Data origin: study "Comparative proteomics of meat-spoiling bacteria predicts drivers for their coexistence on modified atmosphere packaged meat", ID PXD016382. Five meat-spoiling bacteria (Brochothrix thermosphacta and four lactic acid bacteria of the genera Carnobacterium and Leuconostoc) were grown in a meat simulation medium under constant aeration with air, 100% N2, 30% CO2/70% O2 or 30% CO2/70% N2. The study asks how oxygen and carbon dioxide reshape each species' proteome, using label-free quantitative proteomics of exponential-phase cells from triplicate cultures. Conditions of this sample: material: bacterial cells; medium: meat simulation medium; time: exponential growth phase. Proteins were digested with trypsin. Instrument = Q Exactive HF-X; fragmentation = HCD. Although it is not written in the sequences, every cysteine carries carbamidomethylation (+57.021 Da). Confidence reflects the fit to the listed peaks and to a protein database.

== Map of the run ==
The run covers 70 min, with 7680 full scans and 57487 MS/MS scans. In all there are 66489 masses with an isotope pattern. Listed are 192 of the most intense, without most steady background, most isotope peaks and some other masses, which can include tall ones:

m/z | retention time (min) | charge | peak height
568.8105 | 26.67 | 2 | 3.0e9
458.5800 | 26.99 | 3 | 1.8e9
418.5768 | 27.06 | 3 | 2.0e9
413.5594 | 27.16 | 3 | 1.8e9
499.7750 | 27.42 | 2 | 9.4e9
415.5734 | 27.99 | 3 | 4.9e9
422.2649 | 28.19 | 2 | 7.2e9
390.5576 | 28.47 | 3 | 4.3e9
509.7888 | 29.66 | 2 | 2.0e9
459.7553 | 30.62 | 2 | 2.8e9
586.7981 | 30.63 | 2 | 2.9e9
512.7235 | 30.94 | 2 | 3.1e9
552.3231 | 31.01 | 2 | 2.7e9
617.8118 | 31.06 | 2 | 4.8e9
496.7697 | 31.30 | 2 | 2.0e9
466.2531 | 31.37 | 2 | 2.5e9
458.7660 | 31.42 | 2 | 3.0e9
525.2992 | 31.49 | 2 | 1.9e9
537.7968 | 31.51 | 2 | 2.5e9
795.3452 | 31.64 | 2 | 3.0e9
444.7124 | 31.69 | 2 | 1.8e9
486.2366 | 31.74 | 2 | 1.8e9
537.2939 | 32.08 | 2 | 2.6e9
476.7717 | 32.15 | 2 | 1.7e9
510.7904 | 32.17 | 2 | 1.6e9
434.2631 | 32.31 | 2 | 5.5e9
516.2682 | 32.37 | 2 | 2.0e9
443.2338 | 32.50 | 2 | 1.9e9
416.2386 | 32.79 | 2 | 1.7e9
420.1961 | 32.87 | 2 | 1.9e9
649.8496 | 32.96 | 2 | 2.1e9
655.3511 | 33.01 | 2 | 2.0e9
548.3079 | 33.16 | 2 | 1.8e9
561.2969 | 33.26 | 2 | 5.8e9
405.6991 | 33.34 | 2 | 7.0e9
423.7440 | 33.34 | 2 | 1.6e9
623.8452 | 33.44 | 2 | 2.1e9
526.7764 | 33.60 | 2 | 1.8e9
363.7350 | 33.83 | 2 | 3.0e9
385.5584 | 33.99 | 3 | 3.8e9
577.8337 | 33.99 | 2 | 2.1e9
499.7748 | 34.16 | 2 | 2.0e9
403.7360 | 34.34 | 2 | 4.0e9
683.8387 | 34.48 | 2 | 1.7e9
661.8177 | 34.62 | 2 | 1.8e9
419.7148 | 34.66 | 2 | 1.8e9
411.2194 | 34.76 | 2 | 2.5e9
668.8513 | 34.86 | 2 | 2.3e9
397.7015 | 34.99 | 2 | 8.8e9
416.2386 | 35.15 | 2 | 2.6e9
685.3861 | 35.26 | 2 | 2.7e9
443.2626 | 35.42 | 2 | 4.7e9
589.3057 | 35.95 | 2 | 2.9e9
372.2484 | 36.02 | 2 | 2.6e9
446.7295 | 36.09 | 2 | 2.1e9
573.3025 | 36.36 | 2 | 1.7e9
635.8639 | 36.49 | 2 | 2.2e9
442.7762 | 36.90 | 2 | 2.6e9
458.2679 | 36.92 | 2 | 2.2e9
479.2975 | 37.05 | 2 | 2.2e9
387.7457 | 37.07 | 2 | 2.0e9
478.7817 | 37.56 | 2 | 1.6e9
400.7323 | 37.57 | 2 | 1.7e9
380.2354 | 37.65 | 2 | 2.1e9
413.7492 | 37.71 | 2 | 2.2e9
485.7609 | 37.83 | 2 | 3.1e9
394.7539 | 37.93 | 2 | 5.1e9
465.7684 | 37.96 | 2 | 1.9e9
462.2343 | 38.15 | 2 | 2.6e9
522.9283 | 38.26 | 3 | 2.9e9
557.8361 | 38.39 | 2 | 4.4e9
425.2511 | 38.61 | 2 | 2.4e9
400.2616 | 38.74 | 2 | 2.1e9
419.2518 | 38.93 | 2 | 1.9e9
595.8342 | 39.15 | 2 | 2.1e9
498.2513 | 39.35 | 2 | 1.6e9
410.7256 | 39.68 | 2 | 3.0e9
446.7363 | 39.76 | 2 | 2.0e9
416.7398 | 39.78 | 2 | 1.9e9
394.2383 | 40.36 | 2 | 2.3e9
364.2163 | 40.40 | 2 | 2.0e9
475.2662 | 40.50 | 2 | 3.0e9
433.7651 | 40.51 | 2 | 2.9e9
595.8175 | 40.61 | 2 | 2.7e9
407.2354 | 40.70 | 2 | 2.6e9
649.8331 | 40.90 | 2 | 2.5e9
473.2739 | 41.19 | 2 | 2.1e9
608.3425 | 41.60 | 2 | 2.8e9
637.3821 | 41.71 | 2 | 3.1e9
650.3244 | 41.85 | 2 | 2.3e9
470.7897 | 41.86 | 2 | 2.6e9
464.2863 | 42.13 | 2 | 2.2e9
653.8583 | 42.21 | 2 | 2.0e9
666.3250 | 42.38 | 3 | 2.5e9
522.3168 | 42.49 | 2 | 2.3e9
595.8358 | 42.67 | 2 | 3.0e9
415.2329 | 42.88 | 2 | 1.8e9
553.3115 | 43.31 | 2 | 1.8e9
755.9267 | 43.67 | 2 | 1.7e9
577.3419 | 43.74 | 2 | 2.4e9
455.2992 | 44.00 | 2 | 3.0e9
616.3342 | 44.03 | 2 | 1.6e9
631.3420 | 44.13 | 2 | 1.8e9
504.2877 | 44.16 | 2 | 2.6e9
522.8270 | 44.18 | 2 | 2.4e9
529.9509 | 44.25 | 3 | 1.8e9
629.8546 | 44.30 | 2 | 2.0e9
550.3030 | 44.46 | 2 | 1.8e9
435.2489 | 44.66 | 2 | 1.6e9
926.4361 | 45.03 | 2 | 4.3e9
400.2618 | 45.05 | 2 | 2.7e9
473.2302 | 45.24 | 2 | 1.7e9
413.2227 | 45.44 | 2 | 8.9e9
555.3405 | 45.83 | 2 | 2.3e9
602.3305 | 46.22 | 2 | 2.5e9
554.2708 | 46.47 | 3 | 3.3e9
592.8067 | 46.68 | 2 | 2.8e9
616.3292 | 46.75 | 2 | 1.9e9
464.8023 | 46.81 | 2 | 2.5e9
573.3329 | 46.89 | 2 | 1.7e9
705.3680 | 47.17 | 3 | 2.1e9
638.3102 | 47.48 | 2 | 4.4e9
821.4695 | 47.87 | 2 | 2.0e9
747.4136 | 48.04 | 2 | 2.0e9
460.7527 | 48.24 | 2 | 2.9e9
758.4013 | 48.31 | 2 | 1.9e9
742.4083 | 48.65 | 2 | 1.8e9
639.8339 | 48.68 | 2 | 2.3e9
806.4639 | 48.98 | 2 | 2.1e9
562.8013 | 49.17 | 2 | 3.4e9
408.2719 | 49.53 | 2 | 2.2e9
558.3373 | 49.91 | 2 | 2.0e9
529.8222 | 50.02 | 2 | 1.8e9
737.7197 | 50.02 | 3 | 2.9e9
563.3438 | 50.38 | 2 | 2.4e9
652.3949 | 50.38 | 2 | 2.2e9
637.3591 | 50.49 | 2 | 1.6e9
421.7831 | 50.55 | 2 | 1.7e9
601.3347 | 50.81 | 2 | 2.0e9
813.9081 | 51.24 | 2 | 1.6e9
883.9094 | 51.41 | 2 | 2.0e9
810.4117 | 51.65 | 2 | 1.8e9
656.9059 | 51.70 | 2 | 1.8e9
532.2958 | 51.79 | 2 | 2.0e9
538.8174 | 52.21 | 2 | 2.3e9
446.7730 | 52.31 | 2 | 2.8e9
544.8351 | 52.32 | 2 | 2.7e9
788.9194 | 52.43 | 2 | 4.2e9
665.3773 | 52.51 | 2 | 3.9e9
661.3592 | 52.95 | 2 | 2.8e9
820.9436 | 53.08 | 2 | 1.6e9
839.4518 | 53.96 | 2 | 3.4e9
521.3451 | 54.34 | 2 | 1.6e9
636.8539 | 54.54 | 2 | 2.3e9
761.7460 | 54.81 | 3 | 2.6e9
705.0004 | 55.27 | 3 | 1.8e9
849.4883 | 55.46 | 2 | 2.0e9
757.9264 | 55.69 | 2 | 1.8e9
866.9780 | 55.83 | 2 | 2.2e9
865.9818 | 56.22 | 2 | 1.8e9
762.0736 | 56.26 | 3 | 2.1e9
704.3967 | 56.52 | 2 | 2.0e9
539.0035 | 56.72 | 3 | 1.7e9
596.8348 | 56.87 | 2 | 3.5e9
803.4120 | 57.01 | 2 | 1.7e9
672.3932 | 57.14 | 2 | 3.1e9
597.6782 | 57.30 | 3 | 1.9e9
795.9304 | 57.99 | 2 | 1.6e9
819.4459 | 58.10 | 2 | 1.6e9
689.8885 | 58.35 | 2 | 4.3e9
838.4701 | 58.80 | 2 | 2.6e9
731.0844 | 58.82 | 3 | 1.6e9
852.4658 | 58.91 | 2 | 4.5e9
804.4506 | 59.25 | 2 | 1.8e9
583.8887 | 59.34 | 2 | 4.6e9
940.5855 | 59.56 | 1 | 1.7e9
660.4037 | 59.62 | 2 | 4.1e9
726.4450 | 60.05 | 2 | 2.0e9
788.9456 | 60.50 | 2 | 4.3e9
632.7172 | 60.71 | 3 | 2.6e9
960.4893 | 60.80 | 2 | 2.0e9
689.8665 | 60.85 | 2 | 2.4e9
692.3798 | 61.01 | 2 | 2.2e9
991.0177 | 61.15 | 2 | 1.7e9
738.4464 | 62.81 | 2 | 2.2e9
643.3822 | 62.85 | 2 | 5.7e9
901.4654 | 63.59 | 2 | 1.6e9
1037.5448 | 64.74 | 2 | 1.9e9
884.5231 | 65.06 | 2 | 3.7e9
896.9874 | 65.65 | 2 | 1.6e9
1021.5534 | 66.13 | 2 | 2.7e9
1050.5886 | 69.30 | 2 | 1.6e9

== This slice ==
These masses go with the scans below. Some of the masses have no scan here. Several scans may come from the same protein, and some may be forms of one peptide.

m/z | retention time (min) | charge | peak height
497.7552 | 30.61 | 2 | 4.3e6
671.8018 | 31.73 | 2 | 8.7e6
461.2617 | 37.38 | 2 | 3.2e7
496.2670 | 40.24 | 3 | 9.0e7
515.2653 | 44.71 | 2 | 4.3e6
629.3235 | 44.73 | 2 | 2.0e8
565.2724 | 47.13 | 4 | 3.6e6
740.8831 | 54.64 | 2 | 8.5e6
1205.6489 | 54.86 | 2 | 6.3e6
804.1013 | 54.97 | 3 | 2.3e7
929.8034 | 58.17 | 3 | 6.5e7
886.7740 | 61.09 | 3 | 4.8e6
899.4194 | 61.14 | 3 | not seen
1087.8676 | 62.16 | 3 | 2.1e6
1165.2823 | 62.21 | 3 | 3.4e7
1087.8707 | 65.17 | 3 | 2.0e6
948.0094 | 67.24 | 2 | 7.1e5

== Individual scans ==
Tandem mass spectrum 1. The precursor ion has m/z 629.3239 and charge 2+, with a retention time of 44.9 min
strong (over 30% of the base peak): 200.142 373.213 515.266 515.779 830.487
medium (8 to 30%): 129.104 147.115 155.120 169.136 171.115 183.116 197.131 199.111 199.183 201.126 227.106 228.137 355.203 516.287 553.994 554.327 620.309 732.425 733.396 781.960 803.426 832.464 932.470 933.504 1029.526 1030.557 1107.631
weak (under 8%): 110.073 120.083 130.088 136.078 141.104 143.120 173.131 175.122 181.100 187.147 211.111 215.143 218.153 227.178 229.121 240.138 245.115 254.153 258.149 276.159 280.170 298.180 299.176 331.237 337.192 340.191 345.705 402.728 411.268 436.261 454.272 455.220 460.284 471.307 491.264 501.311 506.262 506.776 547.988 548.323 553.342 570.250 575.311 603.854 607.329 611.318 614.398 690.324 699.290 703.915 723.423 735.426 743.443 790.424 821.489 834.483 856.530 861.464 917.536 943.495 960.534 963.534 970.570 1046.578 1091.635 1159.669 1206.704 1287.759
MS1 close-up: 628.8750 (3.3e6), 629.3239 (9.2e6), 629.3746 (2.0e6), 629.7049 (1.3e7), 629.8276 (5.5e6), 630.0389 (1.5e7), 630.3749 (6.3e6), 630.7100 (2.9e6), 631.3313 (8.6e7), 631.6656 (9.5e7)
Rank 1: EVPELDDELAK 99%
Identified fragments: 147.12 (y1), 218.15 (y2), 331.24 (y3), 460.28 (y4), 575.31 (y5), 803.43 (y7), 932.47 (y8), 1029.53 (y9), 515.27 (y9++), 229.12 (b2), 455.22 (b4), 129.10 (y1-H2O), 130.09 (y1-NH3), 200.14 (y2-H2O), 506.26 (y9-H2O++), 211.11 (b2-H2O), 201.13 (a2), 298.18 (a3), 340.19 (PEL internal), 570.25 (PELDD internal), 699.29 (PELDDE internal)
Further peaks fit a co-eluting peptide: NIPVGTVVHNIELKPEK, 3+, precursor 629.70. Ions: 228.14 (b2), 276.16 (y2), 373.21 (y3), 501.31 (y4), 614.40 (y5), 743.44 (y6), 856.53 (y7), 917.54 (b9), 970.57 (y8), 1107.63 (y9), 1206.70 (y10)

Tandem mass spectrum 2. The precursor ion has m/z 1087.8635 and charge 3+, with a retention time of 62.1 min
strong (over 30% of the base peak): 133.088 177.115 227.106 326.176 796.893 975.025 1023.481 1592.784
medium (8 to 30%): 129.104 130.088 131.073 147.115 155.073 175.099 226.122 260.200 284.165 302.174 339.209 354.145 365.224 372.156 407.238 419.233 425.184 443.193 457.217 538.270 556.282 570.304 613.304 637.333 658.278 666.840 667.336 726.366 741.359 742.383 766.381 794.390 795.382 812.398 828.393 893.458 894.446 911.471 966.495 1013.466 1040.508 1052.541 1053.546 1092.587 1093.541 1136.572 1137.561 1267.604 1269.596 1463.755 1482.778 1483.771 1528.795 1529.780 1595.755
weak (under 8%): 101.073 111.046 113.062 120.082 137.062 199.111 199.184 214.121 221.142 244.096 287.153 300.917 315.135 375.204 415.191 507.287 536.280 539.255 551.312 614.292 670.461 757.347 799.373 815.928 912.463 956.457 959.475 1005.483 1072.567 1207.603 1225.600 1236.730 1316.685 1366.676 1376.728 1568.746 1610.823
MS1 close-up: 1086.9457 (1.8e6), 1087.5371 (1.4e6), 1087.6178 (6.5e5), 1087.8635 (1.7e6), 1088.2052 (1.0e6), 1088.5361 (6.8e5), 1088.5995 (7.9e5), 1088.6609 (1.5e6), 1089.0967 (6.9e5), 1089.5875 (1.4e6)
Rank 1: ENQALGQAVENAEVDVPEVMIEQETEM[Oxidation]LK as its M+2 isotope 95%
Identified fragments: 147.12 (y1), 260.20 (y2), 407.24 (y3), 536.28 (y4), 637.33 (y5), 766.38 (y6), 1023.48 (y8), 1136.57 (y9), 1267.60 (y10), 1366.68 (y11), 1592.78 (y13), 796.89 (y13++), 244.10 (b2), 372.16 (b3), 443.19 (b4), 556.28 (b5), 613.30 (b6), 741.36 (b7), 812.40 (b8), 911.47 (b9), 1040.51 (b10), 1225.60 (b12), 1568.75 (b15), 129.10 (y1-H2O), 130.09 (y1-NH3), 959.48 (y8-CH4SO), 1005.48 (y8-H2O), 1072.57 (y9-CH4SO), 354.15 (b3-H2O), 425.18 (b4-H2O), 538.27 (b5-H2O), 539.26 (b5-NH3), 794.39 (b8-H2O), 795.38 (b8-NH3), 893.46 (b9-H2O), 894.45 (b9-NH3), 1207.60 (b12-H2O), 315.14 (ENA internal), 326.18 (VPE internal), 415.19 (AEVD internal), 457.22 (PEVM internal), 570.30 (PEVMI internal), 101.07 (immonium Q)

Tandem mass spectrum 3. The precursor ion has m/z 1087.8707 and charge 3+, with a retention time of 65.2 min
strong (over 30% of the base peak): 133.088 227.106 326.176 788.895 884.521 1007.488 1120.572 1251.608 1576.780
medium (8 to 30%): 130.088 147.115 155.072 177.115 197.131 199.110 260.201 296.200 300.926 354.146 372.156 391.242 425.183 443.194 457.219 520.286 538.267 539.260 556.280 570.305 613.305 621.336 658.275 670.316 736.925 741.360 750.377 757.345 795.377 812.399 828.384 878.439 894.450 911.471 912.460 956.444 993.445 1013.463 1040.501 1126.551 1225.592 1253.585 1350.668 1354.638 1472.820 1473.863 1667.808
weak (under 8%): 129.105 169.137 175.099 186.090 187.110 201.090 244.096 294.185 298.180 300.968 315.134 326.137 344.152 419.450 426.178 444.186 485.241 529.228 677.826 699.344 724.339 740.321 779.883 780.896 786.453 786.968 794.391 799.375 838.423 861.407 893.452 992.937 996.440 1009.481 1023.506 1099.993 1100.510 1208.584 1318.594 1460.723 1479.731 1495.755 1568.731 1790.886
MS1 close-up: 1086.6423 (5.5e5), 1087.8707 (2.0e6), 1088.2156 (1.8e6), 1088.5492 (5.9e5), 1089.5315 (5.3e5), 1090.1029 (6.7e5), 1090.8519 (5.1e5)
Rank 1: ENQALGQAVENAEVDVP[Oxidation]EVMIEQETEMLK as its M+2 isotope 95%
Identified fragments: 147.12 (y1), 260.20 (y2), 391.24 (y3), 520.29 (y4), 621.34 (y5), 750.38 (y6), 878.44 (y7), 1007.49 (y8), 1120.57 (y9), 1251.61 (y10), 1350.67 (y11), 1479.73 (y12), 244.10 (b2), 372.16 (b3), 443.19 (b4), 556.28 (b5), 613.31 (b6), 741.36 (b7), 812.40 (b8), 911.47 (b9), 1040.50 (b10), 1225.59 (b12), 1354.64 (b13), 1568.73 (b15), 1667.81 (b16), 129.11 (y1-H2O), 130.09 (y1-NH3), 861.41 (y7-NH3), 1009.48 (y17-NH3++), 354.15 (b3-H2O), 425.18 (b4-H2O), 538.27 (b5-H2O), 539.26 (b5-NH3), 724.34 (b7-NH3), 794.39 (b8-H2O), 795.38 (b8-NH3), 893.45 (b9-H2O), 894.45 (b9-NH3), 1208.58 (b12-NH3), 315.13 (ENA internal), 326.14 (EVD-H2O internal), 344.15 (EVD internal)

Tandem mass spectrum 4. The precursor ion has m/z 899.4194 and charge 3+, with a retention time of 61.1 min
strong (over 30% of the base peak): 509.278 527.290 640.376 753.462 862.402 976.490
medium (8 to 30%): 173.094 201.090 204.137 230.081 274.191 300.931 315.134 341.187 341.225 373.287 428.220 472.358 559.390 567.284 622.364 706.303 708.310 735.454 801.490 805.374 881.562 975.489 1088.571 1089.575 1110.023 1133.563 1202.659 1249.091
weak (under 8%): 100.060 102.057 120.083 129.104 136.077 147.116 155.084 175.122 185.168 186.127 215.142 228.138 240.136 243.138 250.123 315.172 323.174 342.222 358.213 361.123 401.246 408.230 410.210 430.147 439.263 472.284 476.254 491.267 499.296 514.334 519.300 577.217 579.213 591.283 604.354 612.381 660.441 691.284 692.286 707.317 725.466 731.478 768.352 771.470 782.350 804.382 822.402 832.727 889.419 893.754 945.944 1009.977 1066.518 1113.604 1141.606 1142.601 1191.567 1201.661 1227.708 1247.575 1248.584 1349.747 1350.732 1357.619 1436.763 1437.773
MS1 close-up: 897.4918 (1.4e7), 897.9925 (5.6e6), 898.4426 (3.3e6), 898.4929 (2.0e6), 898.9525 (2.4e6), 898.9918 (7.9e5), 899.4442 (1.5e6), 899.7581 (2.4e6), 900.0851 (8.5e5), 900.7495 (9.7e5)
Rank 1: AENYSLELGSNSFIPGFEEQLEGK and a calcium ion in place of two protons (+37.947 Da), position not fixed by the fragments 40%; another sequence or form 60%
Identified fragments: 147.12 (y1), 204.14 (y2), 1133.56 (y10), 567.28 (y10++), 1009.98 (y18++), 1066.52 (y19++), 1110.02 (y20++), 1191.57 (y21++), 1248.58 (y22++), 832.73 (y22+++), 201.09 (b2), 315.13 (b3), 129.10 (y1-H2O), 186.13 (y2-H2O), 315.17 (y3-H2O), 173.09 (a2), 893.75 (precursor-NH3+++), 102.06 (immonium E), 120.08 (immonium F), 136.08 (immonium Y), 1249.09 (y22++ isotope)

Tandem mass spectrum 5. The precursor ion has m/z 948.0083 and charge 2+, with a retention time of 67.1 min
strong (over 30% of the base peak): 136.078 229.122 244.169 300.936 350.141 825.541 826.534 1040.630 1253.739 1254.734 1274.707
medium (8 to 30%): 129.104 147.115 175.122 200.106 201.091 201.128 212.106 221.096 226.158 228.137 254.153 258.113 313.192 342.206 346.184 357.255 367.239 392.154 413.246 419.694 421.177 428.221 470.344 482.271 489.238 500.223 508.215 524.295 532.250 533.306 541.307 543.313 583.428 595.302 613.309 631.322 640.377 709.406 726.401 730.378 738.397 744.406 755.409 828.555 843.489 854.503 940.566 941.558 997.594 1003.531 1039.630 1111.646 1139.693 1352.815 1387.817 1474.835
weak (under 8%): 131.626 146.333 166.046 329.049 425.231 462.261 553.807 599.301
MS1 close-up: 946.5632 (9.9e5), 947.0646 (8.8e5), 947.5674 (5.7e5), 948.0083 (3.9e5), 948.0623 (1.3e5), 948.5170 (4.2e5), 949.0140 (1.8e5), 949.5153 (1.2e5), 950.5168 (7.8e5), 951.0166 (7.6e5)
Rank 1: YGEASLYNDALDILLPK 99%
Identified fragments: 147.12 (y1), 244.17 (y2), 357.26 (y3), 470.34 (y4), 583.43 (y5), 997.59 (y9), 1111.65 (y10), 1274.71 (y11), 1387.82 (y12), 1474.84 (y13), 221.10 (b2), 350.14 (b3), 421.18 (b4), 508.22 (b5), 129.10 (y1-H2O), 226.16 (y2-H2O), 258.11 (GEA internal), 342.21 (LDI internal), 413.25 (ALDI internal), 136.08 (immonium Y)

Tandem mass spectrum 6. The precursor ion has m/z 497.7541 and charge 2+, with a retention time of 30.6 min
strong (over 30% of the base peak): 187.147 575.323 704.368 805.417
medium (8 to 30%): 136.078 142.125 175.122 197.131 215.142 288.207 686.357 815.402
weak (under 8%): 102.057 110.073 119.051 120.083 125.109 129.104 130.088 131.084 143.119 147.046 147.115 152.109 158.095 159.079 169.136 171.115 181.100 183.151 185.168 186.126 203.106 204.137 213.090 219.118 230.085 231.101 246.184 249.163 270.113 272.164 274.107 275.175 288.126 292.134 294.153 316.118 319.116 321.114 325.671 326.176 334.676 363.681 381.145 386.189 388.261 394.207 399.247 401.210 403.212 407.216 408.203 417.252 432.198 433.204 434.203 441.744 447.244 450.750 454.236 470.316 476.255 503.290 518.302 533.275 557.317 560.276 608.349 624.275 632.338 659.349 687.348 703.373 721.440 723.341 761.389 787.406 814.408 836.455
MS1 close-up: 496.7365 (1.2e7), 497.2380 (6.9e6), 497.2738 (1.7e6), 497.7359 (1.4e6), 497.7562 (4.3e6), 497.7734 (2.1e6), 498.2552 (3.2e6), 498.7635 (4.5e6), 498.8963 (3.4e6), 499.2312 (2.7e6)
Rank 1: YQAEDLAGK 90%
Identified fragments: 147.12 (y1), 204.14 (y2), 275.18 (y3), 388.26 (y4), 503.29 (y5), 632.34 (y6), 703.37 (y7), 292.13 (b2), 129.10 (y1-H2O), 130.09 (y1-NH3), 186.13 (y2-H2O), 814.41 (y8-NH3), 407.22 (y8-H2O++), 102.06 (immonium E), 136.08 (immonium Y)

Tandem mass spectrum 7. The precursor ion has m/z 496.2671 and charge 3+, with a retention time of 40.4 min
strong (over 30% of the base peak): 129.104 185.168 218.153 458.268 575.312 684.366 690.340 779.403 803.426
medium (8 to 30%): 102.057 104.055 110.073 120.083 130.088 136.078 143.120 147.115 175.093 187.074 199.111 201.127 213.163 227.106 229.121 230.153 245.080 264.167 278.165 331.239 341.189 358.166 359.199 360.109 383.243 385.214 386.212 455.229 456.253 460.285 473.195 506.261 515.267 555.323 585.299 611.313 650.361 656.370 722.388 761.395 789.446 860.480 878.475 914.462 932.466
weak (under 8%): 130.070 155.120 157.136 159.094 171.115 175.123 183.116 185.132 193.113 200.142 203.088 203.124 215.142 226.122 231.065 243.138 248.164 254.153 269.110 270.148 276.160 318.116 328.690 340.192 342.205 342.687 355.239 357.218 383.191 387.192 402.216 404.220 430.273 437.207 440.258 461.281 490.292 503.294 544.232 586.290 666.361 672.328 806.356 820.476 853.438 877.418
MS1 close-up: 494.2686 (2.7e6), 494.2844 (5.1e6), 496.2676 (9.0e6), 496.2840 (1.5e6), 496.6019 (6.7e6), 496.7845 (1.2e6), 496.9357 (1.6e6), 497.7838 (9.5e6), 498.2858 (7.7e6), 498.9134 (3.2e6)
Relative to scan 1, the neutral mass is about 229.15 Da heavier. Shared peaks include that scan's y1, y2, y3, y4, y5, y7, y8 and y9++. Moved by the same mass: that scan's b2 to 458.27 (b4 here), b4 to 684.37 (b6 here).
Rank 1: TKEVPELDDELAK 99%
Identified fragments: 147.12 (y1), 218.15 (y2), 331.24 (y3), 460.29 (y4), 575.31 (y5), 690.34 (y6), 803.43 (y7), 402.22 (y7++), 932.47 (y8), 515.27 (y9++), 230.15 (b2), 359.20 (b3), 458.27 (b4), 555.32 (b5), 278.17 (b5++), 684.37 (b6), 342.69 (b6++), 129.10 (y1-H2O), 130.09 (y1-NH3), 200.14 (y2-H2O), 201.13 (y2-NH3), 672.33 (y6-H2O), 914.46 (y8-H2O), 506.26 (y9-H2O++), 341.19 (b3-H2O), 440.26 (b4-H2O), 666.36 (b6-H2O), 430.27 (a4), 656.37 (a6), 340.19 (PEL internal), 357.22 (KEV internal), 358.17 (ELD internal), 360.11 (DDE internal), 473.20 (ELDD internal), 102.06 (immonium E)
Further peaks fit a co-eluting peptide: IVEFVQEK, 2+, precursor 496.28. Ions: 213.16 (b2), 276.16 (y2), 342.21 (b3), 404.22 (y3), 650.36 (y5), 779.40 (y6), 878.48 (y7)

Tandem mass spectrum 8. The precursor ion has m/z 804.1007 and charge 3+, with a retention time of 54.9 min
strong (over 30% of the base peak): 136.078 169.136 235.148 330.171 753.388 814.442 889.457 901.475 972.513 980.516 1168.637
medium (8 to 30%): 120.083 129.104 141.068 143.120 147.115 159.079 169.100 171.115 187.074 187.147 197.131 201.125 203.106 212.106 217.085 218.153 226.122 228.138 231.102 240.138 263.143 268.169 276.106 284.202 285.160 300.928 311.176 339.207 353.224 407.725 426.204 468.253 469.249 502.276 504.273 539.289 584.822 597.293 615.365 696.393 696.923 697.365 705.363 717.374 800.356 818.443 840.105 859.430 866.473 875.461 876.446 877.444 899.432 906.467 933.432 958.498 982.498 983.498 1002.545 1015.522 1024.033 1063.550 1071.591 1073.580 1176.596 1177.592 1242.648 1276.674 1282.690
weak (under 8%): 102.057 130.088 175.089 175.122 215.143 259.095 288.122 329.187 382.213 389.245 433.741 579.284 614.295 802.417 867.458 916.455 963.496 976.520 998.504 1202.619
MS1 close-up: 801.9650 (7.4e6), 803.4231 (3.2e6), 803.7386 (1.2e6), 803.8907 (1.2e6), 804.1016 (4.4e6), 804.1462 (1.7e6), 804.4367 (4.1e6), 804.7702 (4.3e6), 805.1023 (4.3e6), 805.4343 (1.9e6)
Rank 1: VYPAAIDEVGINPVASPNVDIEK 99%
Identified fragments: 147.12 (y1), 389.25 (y3), 504.27 (y4), 814.44 (y7), 407.73 (y7++), 901.48 (y8), 972.51 (y9), 1071.59 (y10), 1168.64 (y11), 584.82 (y11++), 1282.69 (y12), 263.14 (b2), 502.28 (b5), 859.43 (b8), 958.50 (b9), 1015.52 (b10), 1242.65 (b12), 129.10 (y1-H2O), 130.09 (y1-NH3), 889.46 (y17-H2O++), 235.15 (a2), 240.14 (PAA internal), 268.17 (PVA internal), 285.16 (GIN internal), 311.18 (NPV internal), 353.22 (PAAI internal), 382.21 (GINP internal), 426.20 (PNVD internal), 468.25 (PAAID internal), 539.29 (PNVDI internal), 597.29 (PAAIDE internal), 102.06 (immonium E), 136.08 (immonium Y)

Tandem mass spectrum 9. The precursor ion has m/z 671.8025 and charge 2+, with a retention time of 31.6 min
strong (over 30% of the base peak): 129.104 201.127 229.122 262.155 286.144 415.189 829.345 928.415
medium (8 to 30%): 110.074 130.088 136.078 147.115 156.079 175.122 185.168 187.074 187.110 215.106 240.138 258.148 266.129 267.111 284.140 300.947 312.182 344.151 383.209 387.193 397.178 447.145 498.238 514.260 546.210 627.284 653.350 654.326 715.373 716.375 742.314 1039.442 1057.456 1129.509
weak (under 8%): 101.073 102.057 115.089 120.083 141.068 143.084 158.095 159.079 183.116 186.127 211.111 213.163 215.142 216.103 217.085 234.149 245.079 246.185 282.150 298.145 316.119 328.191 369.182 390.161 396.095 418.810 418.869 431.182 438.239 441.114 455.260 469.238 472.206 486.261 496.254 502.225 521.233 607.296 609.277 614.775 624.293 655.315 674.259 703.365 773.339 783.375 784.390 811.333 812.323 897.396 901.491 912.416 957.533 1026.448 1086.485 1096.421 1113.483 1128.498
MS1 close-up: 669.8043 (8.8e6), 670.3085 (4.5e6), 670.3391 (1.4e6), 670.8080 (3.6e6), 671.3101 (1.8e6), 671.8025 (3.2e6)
Rank 1: ADVEVSDEDVQH 99%
Identified fragments: 156.08 (y1), 284.14 (y2), 383.21 (y3), 498.24 (y4), 627.28 (y5), 742.31 (y6), 829.35 (y7), 928.42 (y8), 1057.46 (y9), 187.07 (b2), 286.14 (b3), 415.19 (b4), 514.26 (b5), 266.13 (y2-H2O), 267.11 (y2-NH3), 609.28 (y5-H2O), 811.33 (y7-H2O), 812.32 (y7-NH3), 1039.44 (y9-H2O), 397.18 (b4-H2O), 159.08 (a2), 258.15 (a3), 387.19 (a4), 486.26 (a5), 187.11 (VS internal), 201.13 (VE-CO internal), 211.11 (VE-H2O internal), 215.11 (DV internal), 217.09 (DE-CO internal), 229.12 (VE internal), 245.08 (DE internal), 328.19 (VEV internal), 344.15 (DVE internal), 431.18 (EVSD internal), 447.15 (SDED internal), 101.07 (immonium Q), 102.06 (immonium E), 110.07 (immonium H)

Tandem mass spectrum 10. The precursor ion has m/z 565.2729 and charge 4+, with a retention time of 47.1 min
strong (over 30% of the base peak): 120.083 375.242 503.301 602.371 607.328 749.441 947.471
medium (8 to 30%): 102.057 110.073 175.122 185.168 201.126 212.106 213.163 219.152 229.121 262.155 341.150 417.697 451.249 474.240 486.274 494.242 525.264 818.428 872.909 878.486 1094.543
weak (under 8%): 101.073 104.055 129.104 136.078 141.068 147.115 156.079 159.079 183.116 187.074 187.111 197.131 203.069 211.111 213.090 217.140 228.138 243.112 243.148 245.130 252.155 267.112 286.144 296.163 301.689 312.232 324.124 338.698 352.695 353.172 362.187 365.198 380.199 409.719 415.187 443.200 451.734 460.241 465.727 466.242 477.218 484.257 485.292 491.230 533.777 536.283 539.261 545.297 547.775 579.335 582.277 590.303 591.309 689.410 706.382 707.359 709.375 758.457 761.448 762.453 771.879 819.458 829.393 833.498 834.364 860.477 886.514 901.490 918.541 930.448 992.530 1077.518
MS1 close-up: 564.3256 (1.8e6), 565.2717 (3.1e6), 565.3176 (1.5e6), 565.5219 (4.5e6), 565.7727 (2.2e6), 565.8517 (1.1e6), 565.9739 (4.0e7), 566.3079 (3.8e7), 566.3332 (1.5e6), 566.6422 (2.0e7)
Compared with scan 9, this peptide measures about 915.47 Da heavier. Shared peaks include scan 9's b2, b3, b4 and y1.
Rank 1: ADVEVSDEDVQHELAHLQSH 90%
Identified fragments: 156.08 (y1), 243.11 (y2), 484.26 (y4), 536.28 (y9++), 707.36 (y12++), 771.88 (y13++), 829.39 (y14++), 872.91 (y15++), 582.28 (y15+++), 187.07 (b2), 286.14 (b3), 415.19 (b4), 466.24 (y4-H2O), 591.31 (y10-H2O++), 159.08 (a2), 101.07 (immonium Q), 102.06 (immonium E), 110.07 (immonium H)

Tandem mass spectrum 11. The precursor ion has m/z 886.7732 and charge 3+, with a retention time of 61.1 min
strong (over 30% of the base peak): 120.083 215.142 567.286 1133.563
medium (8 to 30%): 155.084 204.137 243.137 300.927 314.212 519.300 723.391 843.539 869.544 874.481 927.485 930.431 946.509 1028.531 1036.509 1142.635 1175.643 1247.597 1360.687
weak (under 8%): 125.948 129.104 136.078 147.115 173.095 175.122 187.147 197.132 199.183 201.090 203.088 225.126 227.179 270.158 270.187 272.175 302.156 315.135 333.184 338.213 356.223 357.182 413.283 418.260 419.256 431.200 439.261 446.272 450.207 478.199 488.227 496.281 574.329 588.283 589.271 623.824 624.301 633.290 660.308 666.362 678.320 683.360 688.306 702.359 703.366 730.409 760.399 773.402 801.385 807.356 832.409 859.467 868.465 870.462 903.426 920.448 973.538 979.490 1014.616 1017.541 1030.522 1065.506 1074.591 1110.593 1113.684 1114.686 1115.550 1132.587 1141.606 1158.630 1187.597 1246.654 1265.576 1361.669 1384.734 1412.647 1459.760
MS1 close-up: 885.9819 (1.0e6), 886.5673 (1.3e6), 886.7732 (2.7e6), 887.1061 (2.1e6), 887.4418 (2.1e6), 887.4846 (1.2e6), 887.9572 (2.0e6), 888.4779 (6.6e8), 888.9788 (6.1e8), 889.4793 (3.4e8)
Rank 1: AENYSLELGSNSFIPGFEEQLEGK 99%
Identified fragments: 147.12 (y1), 204.14 (y2), 333.18 (y3), 446.27 (y4), 574.33 (y5), 703.37 (y6), 832.41 (y7), 979.49 (y8), 1036.51 (y9), 1133.56 (y10), 567.29 (y10++), 1246.65 (y11), 623.82 (y11++), 201.09 (b2), 315.14 (b3), 478.20 (b4), 678.32 (b6), 807.36 (b7), 920.45 (b8), 1265.58 (b12), 1412.65 (b13), 129.10 (y1-H2O), 1115.55 (y10-H2O), 660.31 (b6-H2O), 903.43 (b8-NH3), 173.10 (a2), 450.21 (a4), 155.08 (PG internal), 215.14 (LE-CO internal), 225.13 (LE-H2O internal), 243.14 (LE internal), 302.16 (PGF internal), 338.21 (LEL-H2O internal), 356.22 (LEL internal), 431.20 (PGFE internal), 688.31 (PGFEEQ internal), 120.08 (immonium F), 136.08 (immonium Y)

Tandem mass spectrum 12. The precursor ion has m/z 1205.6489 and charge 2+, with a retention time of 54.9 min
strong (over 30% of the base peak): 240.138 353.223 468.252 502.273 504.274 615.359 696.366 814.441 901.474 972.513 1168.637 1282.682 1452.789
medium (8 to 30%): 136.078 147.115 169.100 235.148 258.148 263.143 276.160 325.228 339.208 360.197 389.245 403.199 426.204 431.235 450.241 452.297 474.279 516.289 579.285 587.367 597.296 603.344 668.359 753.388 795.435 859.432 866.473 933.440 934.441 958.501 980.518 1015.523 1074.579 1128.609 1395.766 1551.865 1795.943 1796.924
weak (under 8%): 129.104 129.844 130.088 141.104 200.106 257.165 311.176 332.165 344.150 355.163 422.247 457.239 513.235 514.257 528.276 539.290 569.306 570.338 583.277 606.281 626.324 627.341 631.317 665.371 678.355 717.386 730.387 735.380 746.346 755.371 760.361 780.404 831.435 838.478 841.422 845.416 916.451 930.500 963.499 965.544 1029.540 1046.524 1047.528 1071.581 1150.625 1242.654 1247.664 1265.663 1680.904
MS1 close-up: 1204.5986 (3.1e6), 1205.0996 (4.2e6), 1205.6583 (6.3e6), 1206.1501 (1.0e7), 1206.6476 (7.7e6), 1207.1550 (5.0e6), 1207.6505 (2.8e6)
Same neutral mass as scan 8, in a different charge state and at about the same time. Shared peaks include scan 8's y3, y4, y7, y8, y9, y10, y11 and y12.
Rank 1: VYPAAIDEVGINPVASPNVDIEK 99%
Identified fragments: 147.12 (y1), 276.16 (y2), 389.25 (y3), 504.27 (y4), 603.34 (y5), 717.39 (y6), 814.44 (y7), 901.47 (y8), 972.51 (y9), 1071.58 (y10), 1168.64 (y11), 1282.68 (y12), 1395.77 (y13), 1452.79 (y14), 1551.87 (y15), 1680.90 (y16), 1795.94 (y17), 1074.58 (y21++), 263.14 (b2), 360.20 (b3), 431.24 (b4), 502.27 (b5), 615.36 (b6), 730.39 (b7), 859.43 (b8), 958.50 (b9), 1015.52 (b10), 1128.61 (b11), 1242.65 (b12), 129.10 (y1-H2O), 130.09 (y1-NH3), 258.15 (y2-H2O), 1150.63 (y11-H2O), 1265.66 (y12-NH3), 841.42 (b8-H2O), 235.15 (a2), 474.28 (a5), 587.37 (a6), 831.44 (a8), 930.50 (a9), 141.10 (PA-CO internal), 169.10 (PA internal), 240.14 (PAA internal), 311.18 (NPV internal), 332.17 (YPA internal), 344.15 (DEV internal), 353.22 (PAAI internal), 426.20 (PNVD internal), 457.24 (IDEV internal), 468.25 (PAAID internal), 539.29 (PNVDI internal), 597.30 (PAAIDE internal), 136.08 (immonium Y)

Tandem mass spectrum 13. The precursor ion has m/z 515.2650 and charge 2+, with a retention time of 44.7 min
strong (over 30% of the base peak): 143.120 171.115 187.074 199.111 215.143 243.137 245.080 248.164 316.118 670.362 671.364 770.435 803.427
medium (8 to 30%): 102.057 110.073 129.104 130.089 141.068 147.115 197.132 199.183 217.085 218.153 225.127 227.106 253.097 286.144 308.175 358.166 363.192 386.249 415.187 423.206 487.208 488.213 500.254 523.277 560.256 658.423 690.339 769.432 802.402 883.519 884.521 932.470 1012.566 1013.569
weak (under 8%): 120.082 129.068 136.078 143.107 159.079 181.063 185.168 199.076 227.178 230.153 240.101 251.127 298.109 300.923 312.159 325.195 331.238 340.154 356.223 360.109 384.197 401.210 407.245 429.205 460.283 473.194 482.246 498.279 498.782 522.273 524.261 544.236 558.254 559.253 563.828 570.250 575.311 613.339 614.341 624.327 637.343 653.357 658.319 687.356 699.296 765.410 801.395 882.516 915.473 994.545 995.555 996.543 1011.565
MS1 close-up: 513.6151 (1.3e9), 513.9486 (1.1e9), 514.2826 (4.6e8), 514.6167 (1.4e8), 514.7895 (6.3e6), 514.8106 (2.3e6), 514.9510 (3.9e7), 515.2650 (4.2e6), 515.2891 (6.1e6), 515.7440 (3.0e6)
Compared with scan 1, this peptide measures about 228.12 Da lighter. The two peak together, so the shorter may have broken off the longer in the ion source. Shared peaks include that scan's y1, y2, y3, y4, y5, y7 and y8. Moved by the same mass: scan 1's b4 to 227.11 (b2 here).
Rank 1: PELDDELAK 90%
Identified fragments: 147.12 (y1), 218.15 (y2), 331.24 (y3), 460.28 (y4), 575.31 (y5), 690.34 (y6), 803.43 (y7), 932.47 (y8), 227.11 (b2), 570.25 (b5), 699.30 (b6), 129.10 (y1-H2O), 130.09 (y1-NH3), 199.11 (a2), 102.06 (immonium E)

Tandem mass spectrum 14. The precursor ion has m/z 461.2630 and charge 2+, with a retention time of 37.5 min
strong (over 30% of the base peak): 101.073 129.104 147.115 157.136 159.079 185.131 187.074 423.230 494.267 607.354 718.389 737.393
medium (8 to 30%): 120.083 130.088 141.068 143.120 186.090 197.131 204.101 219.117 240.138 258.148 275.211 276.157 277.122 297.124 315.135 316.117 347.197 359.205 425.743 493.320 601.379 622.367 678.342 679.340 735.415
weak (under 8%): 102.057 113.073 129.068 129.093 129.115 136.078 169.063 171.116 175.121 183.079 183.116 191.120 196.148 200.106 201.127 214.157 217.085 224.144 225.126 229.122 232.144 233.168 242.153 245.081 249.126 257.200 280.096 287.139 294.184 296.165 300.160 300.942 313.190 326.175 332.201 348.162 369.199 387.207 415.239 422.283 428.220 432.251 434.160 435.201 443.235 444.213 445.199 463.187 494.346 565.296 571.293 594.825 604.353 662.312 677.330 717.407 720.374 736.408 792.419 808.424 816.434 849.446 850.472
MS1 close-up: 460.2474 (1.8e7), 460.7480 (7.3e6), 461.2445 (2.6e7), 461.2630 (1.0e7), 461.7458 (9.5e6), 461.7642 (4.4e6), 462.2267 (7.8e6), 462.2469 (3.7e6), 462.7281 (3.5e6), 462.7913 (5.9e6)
Rank 1: ALDEAFKK 99%
Identified fragments: 147.12 (y1), 275.21 (y2), 422.28 (y3), 493.32 (y4), 622.37 (y5), 737.39 (y6), 369.20 (y6++), 850.47 (y7), 425.74 (y7++), 185.13 (b2), 300.16 (b3), 129.10 (y1-H2O), 130.09 (y1-NH3), 257.20 (y2-H2O), 604.35 (y5-H2O), 720.37 (y6-NH3), 157.14 (a2), 316.12 (DEA internal), 348.16 (EAF internal), 463.19 (DEAF internal), 102.06 (immonium E), 120.08 (immonium F)

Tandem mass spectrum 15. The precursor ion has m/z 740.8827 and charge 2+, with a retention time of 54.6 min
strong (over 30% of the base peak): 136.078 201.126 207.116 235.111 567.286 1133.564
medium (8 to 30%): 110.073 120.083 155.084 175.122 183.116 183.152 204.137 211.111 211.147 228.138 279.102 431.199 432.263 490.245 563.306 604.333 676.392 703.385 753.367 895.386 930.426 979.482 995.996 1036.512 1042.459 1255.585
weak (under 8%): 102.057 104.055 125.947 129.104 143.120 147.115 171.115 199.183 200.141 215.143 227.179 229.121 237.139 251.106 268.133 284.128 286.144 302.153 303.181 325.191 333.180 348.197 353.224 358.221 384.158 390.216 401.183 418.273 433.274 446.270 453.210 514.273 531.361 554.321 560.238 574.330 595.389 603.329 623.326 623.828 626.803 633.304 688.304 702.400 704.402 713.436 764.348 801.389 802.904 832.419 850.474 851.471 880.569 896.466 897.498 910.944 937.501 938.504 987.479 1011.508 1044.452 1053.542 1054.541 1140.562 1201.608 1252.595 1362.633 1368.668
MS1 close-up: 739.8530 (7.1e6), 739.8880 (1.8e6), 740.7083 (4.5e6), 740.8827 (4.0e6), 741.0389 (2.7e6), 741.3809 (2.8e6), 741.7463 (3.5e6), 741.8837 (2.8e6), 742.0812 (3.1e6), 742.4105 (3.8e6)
Compared with scan 11, this peptide measures about 1177.55 Da lighter. The peaks in common include scan 11's y4, y5, y7, y8, y9, y10, y10++ and y11++.
Rank 1: SFIPGFEEQLEGK 99%
Identified fragments: 147.12 (y1), 204.14 (y2), 333.18 (y3), 446.27 (y4), 574.33 (y5), 832.42 (y7), 979.48 (y8), 490.25 (y8++), 1036.51 (y9), 1133.56 (y10), 567.29 (y10++), 623.83 (y11++), 235.11 (b2), 348.20 (b3), 129.10 (y1-H2O), 207.12 (a2), 302.15 (PGF internal), 358.22 (FIP internal), 431.20 (PGFE internal), 688.30 (PGFEEQ internal), 102.06 (immonium E), 120.08 (immonium F)

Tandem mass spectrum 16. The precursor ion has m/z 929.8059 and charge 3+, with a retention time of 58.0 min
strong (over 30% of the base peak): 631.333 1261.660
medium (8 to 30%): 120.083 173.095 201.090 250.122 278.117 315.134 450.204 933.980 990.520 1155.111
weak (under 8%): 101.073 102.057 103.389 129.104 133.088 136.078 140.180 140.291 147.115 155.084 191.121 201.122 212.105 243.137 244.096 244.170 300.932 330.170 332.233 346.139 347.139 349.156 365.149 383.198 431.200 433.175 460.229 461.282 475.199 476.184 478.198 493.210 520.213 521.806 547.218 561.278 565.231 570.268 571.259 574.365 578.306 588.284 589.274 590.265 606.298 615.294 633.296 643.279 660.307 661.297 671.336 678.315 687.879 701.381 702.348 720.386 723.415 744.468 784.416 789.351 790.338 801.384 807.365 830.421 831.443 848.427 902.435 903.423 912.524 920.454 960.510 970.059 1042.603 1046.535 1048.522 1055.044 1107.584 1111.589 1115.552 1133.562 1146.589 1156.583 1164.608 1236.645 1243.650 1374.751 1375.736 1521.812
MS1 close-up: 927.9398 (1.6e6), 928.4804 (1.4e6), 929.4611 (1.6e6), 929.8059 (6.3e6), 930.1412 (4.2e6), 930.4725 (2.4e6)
Rank 1: AENYSLELGSNSFIPGFEEQLEGKK as its M+1 isotope 99%
Identified fragments: 147.12 (y1), 332.23 (y3), 461.28 (y4), 574.37 (y5), 960.51 (y8), 1107.58 (y9), 1164.61 (y10), 1261.66 (y11), 631.33 (y11++), 1374.75 (y12), 687.88 (y12++), 1521.81 (y13), 933.98 (y17++), 990.52 (y18++), 1055.04 (y19++), 1111.59 (y20++), 1155.11 (y21++), 1236.65 (y22++), 201.09 (b2), 315.13 (b3), 478.20 (b4), 565.23 (b5), 678.32 (b6), 807.37 (b7), 920.45 (b8), 129.10 (y1-H2O), 1146.59 (y10-H2O), 1243.65 (y11-H2O), 1046.54 (y19-NH3++), 547.22 (b5-H2O), 660.31 (b6-H2O), 661.30 (b6-NH3), 789.35 (b7-H2O), 790.34 (b7-NH3), 902.44 (b8-H2O), 903.42 (b8-NH3), 173.10 (a2), 450.20 (a4), 155.08 (PG internal), 243.14 (LE internal), 244.10 (EN internal), 250.12 (NY-CO internal), 278.12 (NY internal), 330.17 (SLE internal), 346.14 (GSNS internal), 347.14 (NYS-H2O internal), 349.16 (NSF internal), 365.15 (NYS internal), 431.20 (PGFE internal), 101.07 (immonium Q), 102.06 (immonium E), 120.08 (immonium F), 136.08 (immonium Y)

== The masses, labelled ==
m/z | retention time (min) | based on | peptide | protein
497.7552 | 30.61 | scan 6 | YQAEDLAGK | tig
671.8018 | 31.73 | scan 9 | ADVEVSDEDVQH | tig
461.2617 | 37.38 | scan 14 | ALDEAFKK | tig
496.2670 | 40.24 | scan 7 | TKEVPELDDELAK | tig
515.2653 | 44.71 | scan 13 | PELDDELAK | tig
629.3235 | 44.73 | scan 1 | EVPELDDELAK | tig
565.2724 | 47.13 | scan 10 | ADVEVSDEDVQHELAHLQSH | tig
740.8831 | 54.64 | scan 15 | SFIPGFEEQLEGK | tig
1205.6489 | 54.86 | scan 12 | VYPAAIDEVGINPVASPNVDIEK | tig
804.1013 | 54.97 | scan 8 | VYPAAIDEVGINPVASPNVDIEK | tig
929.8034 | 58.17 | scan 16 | AENYSLELGSNSFIPGFEEQLEGKK as its M+1 isotope | tig
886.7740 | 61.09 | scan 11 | AENYSLELGSNSFIPGFEEQLEGK | tig
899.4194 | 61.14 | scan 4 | AENYSLELGSNSFIPGFEEQLEGK with a calcium ion in place of two protons (+37.947 Da) (unlocalised) (only a guess) | tig, if the peptide is right
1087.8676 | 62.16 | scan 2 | ENQALGQAVENAEVDVPEVMIEQETEM[Oxidation]LK as its M+2 isotope | tig
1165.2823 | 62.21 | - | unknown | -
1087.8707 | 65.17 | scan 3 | ENQALGQAVENAEVDVP[Oxidation]EVMIEQETEMLK as its M+2 isotope | tig
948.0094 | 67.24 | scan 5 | YGEASLYNDALDILLPK | tig

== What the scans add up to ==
- Scans 1, 2, 3, 5, 6, 7, 8, 9, 10, 11, 12, 13, 14, 15 and 16: 13 peptides of Trigger factor (tig, A0A1D2L5E3). These scans cover residues 27-34, 58-97, 129-148, 183-207, 222-230, 243-255 and 288-316 of its 426 residues. Scan 4 may belong here too.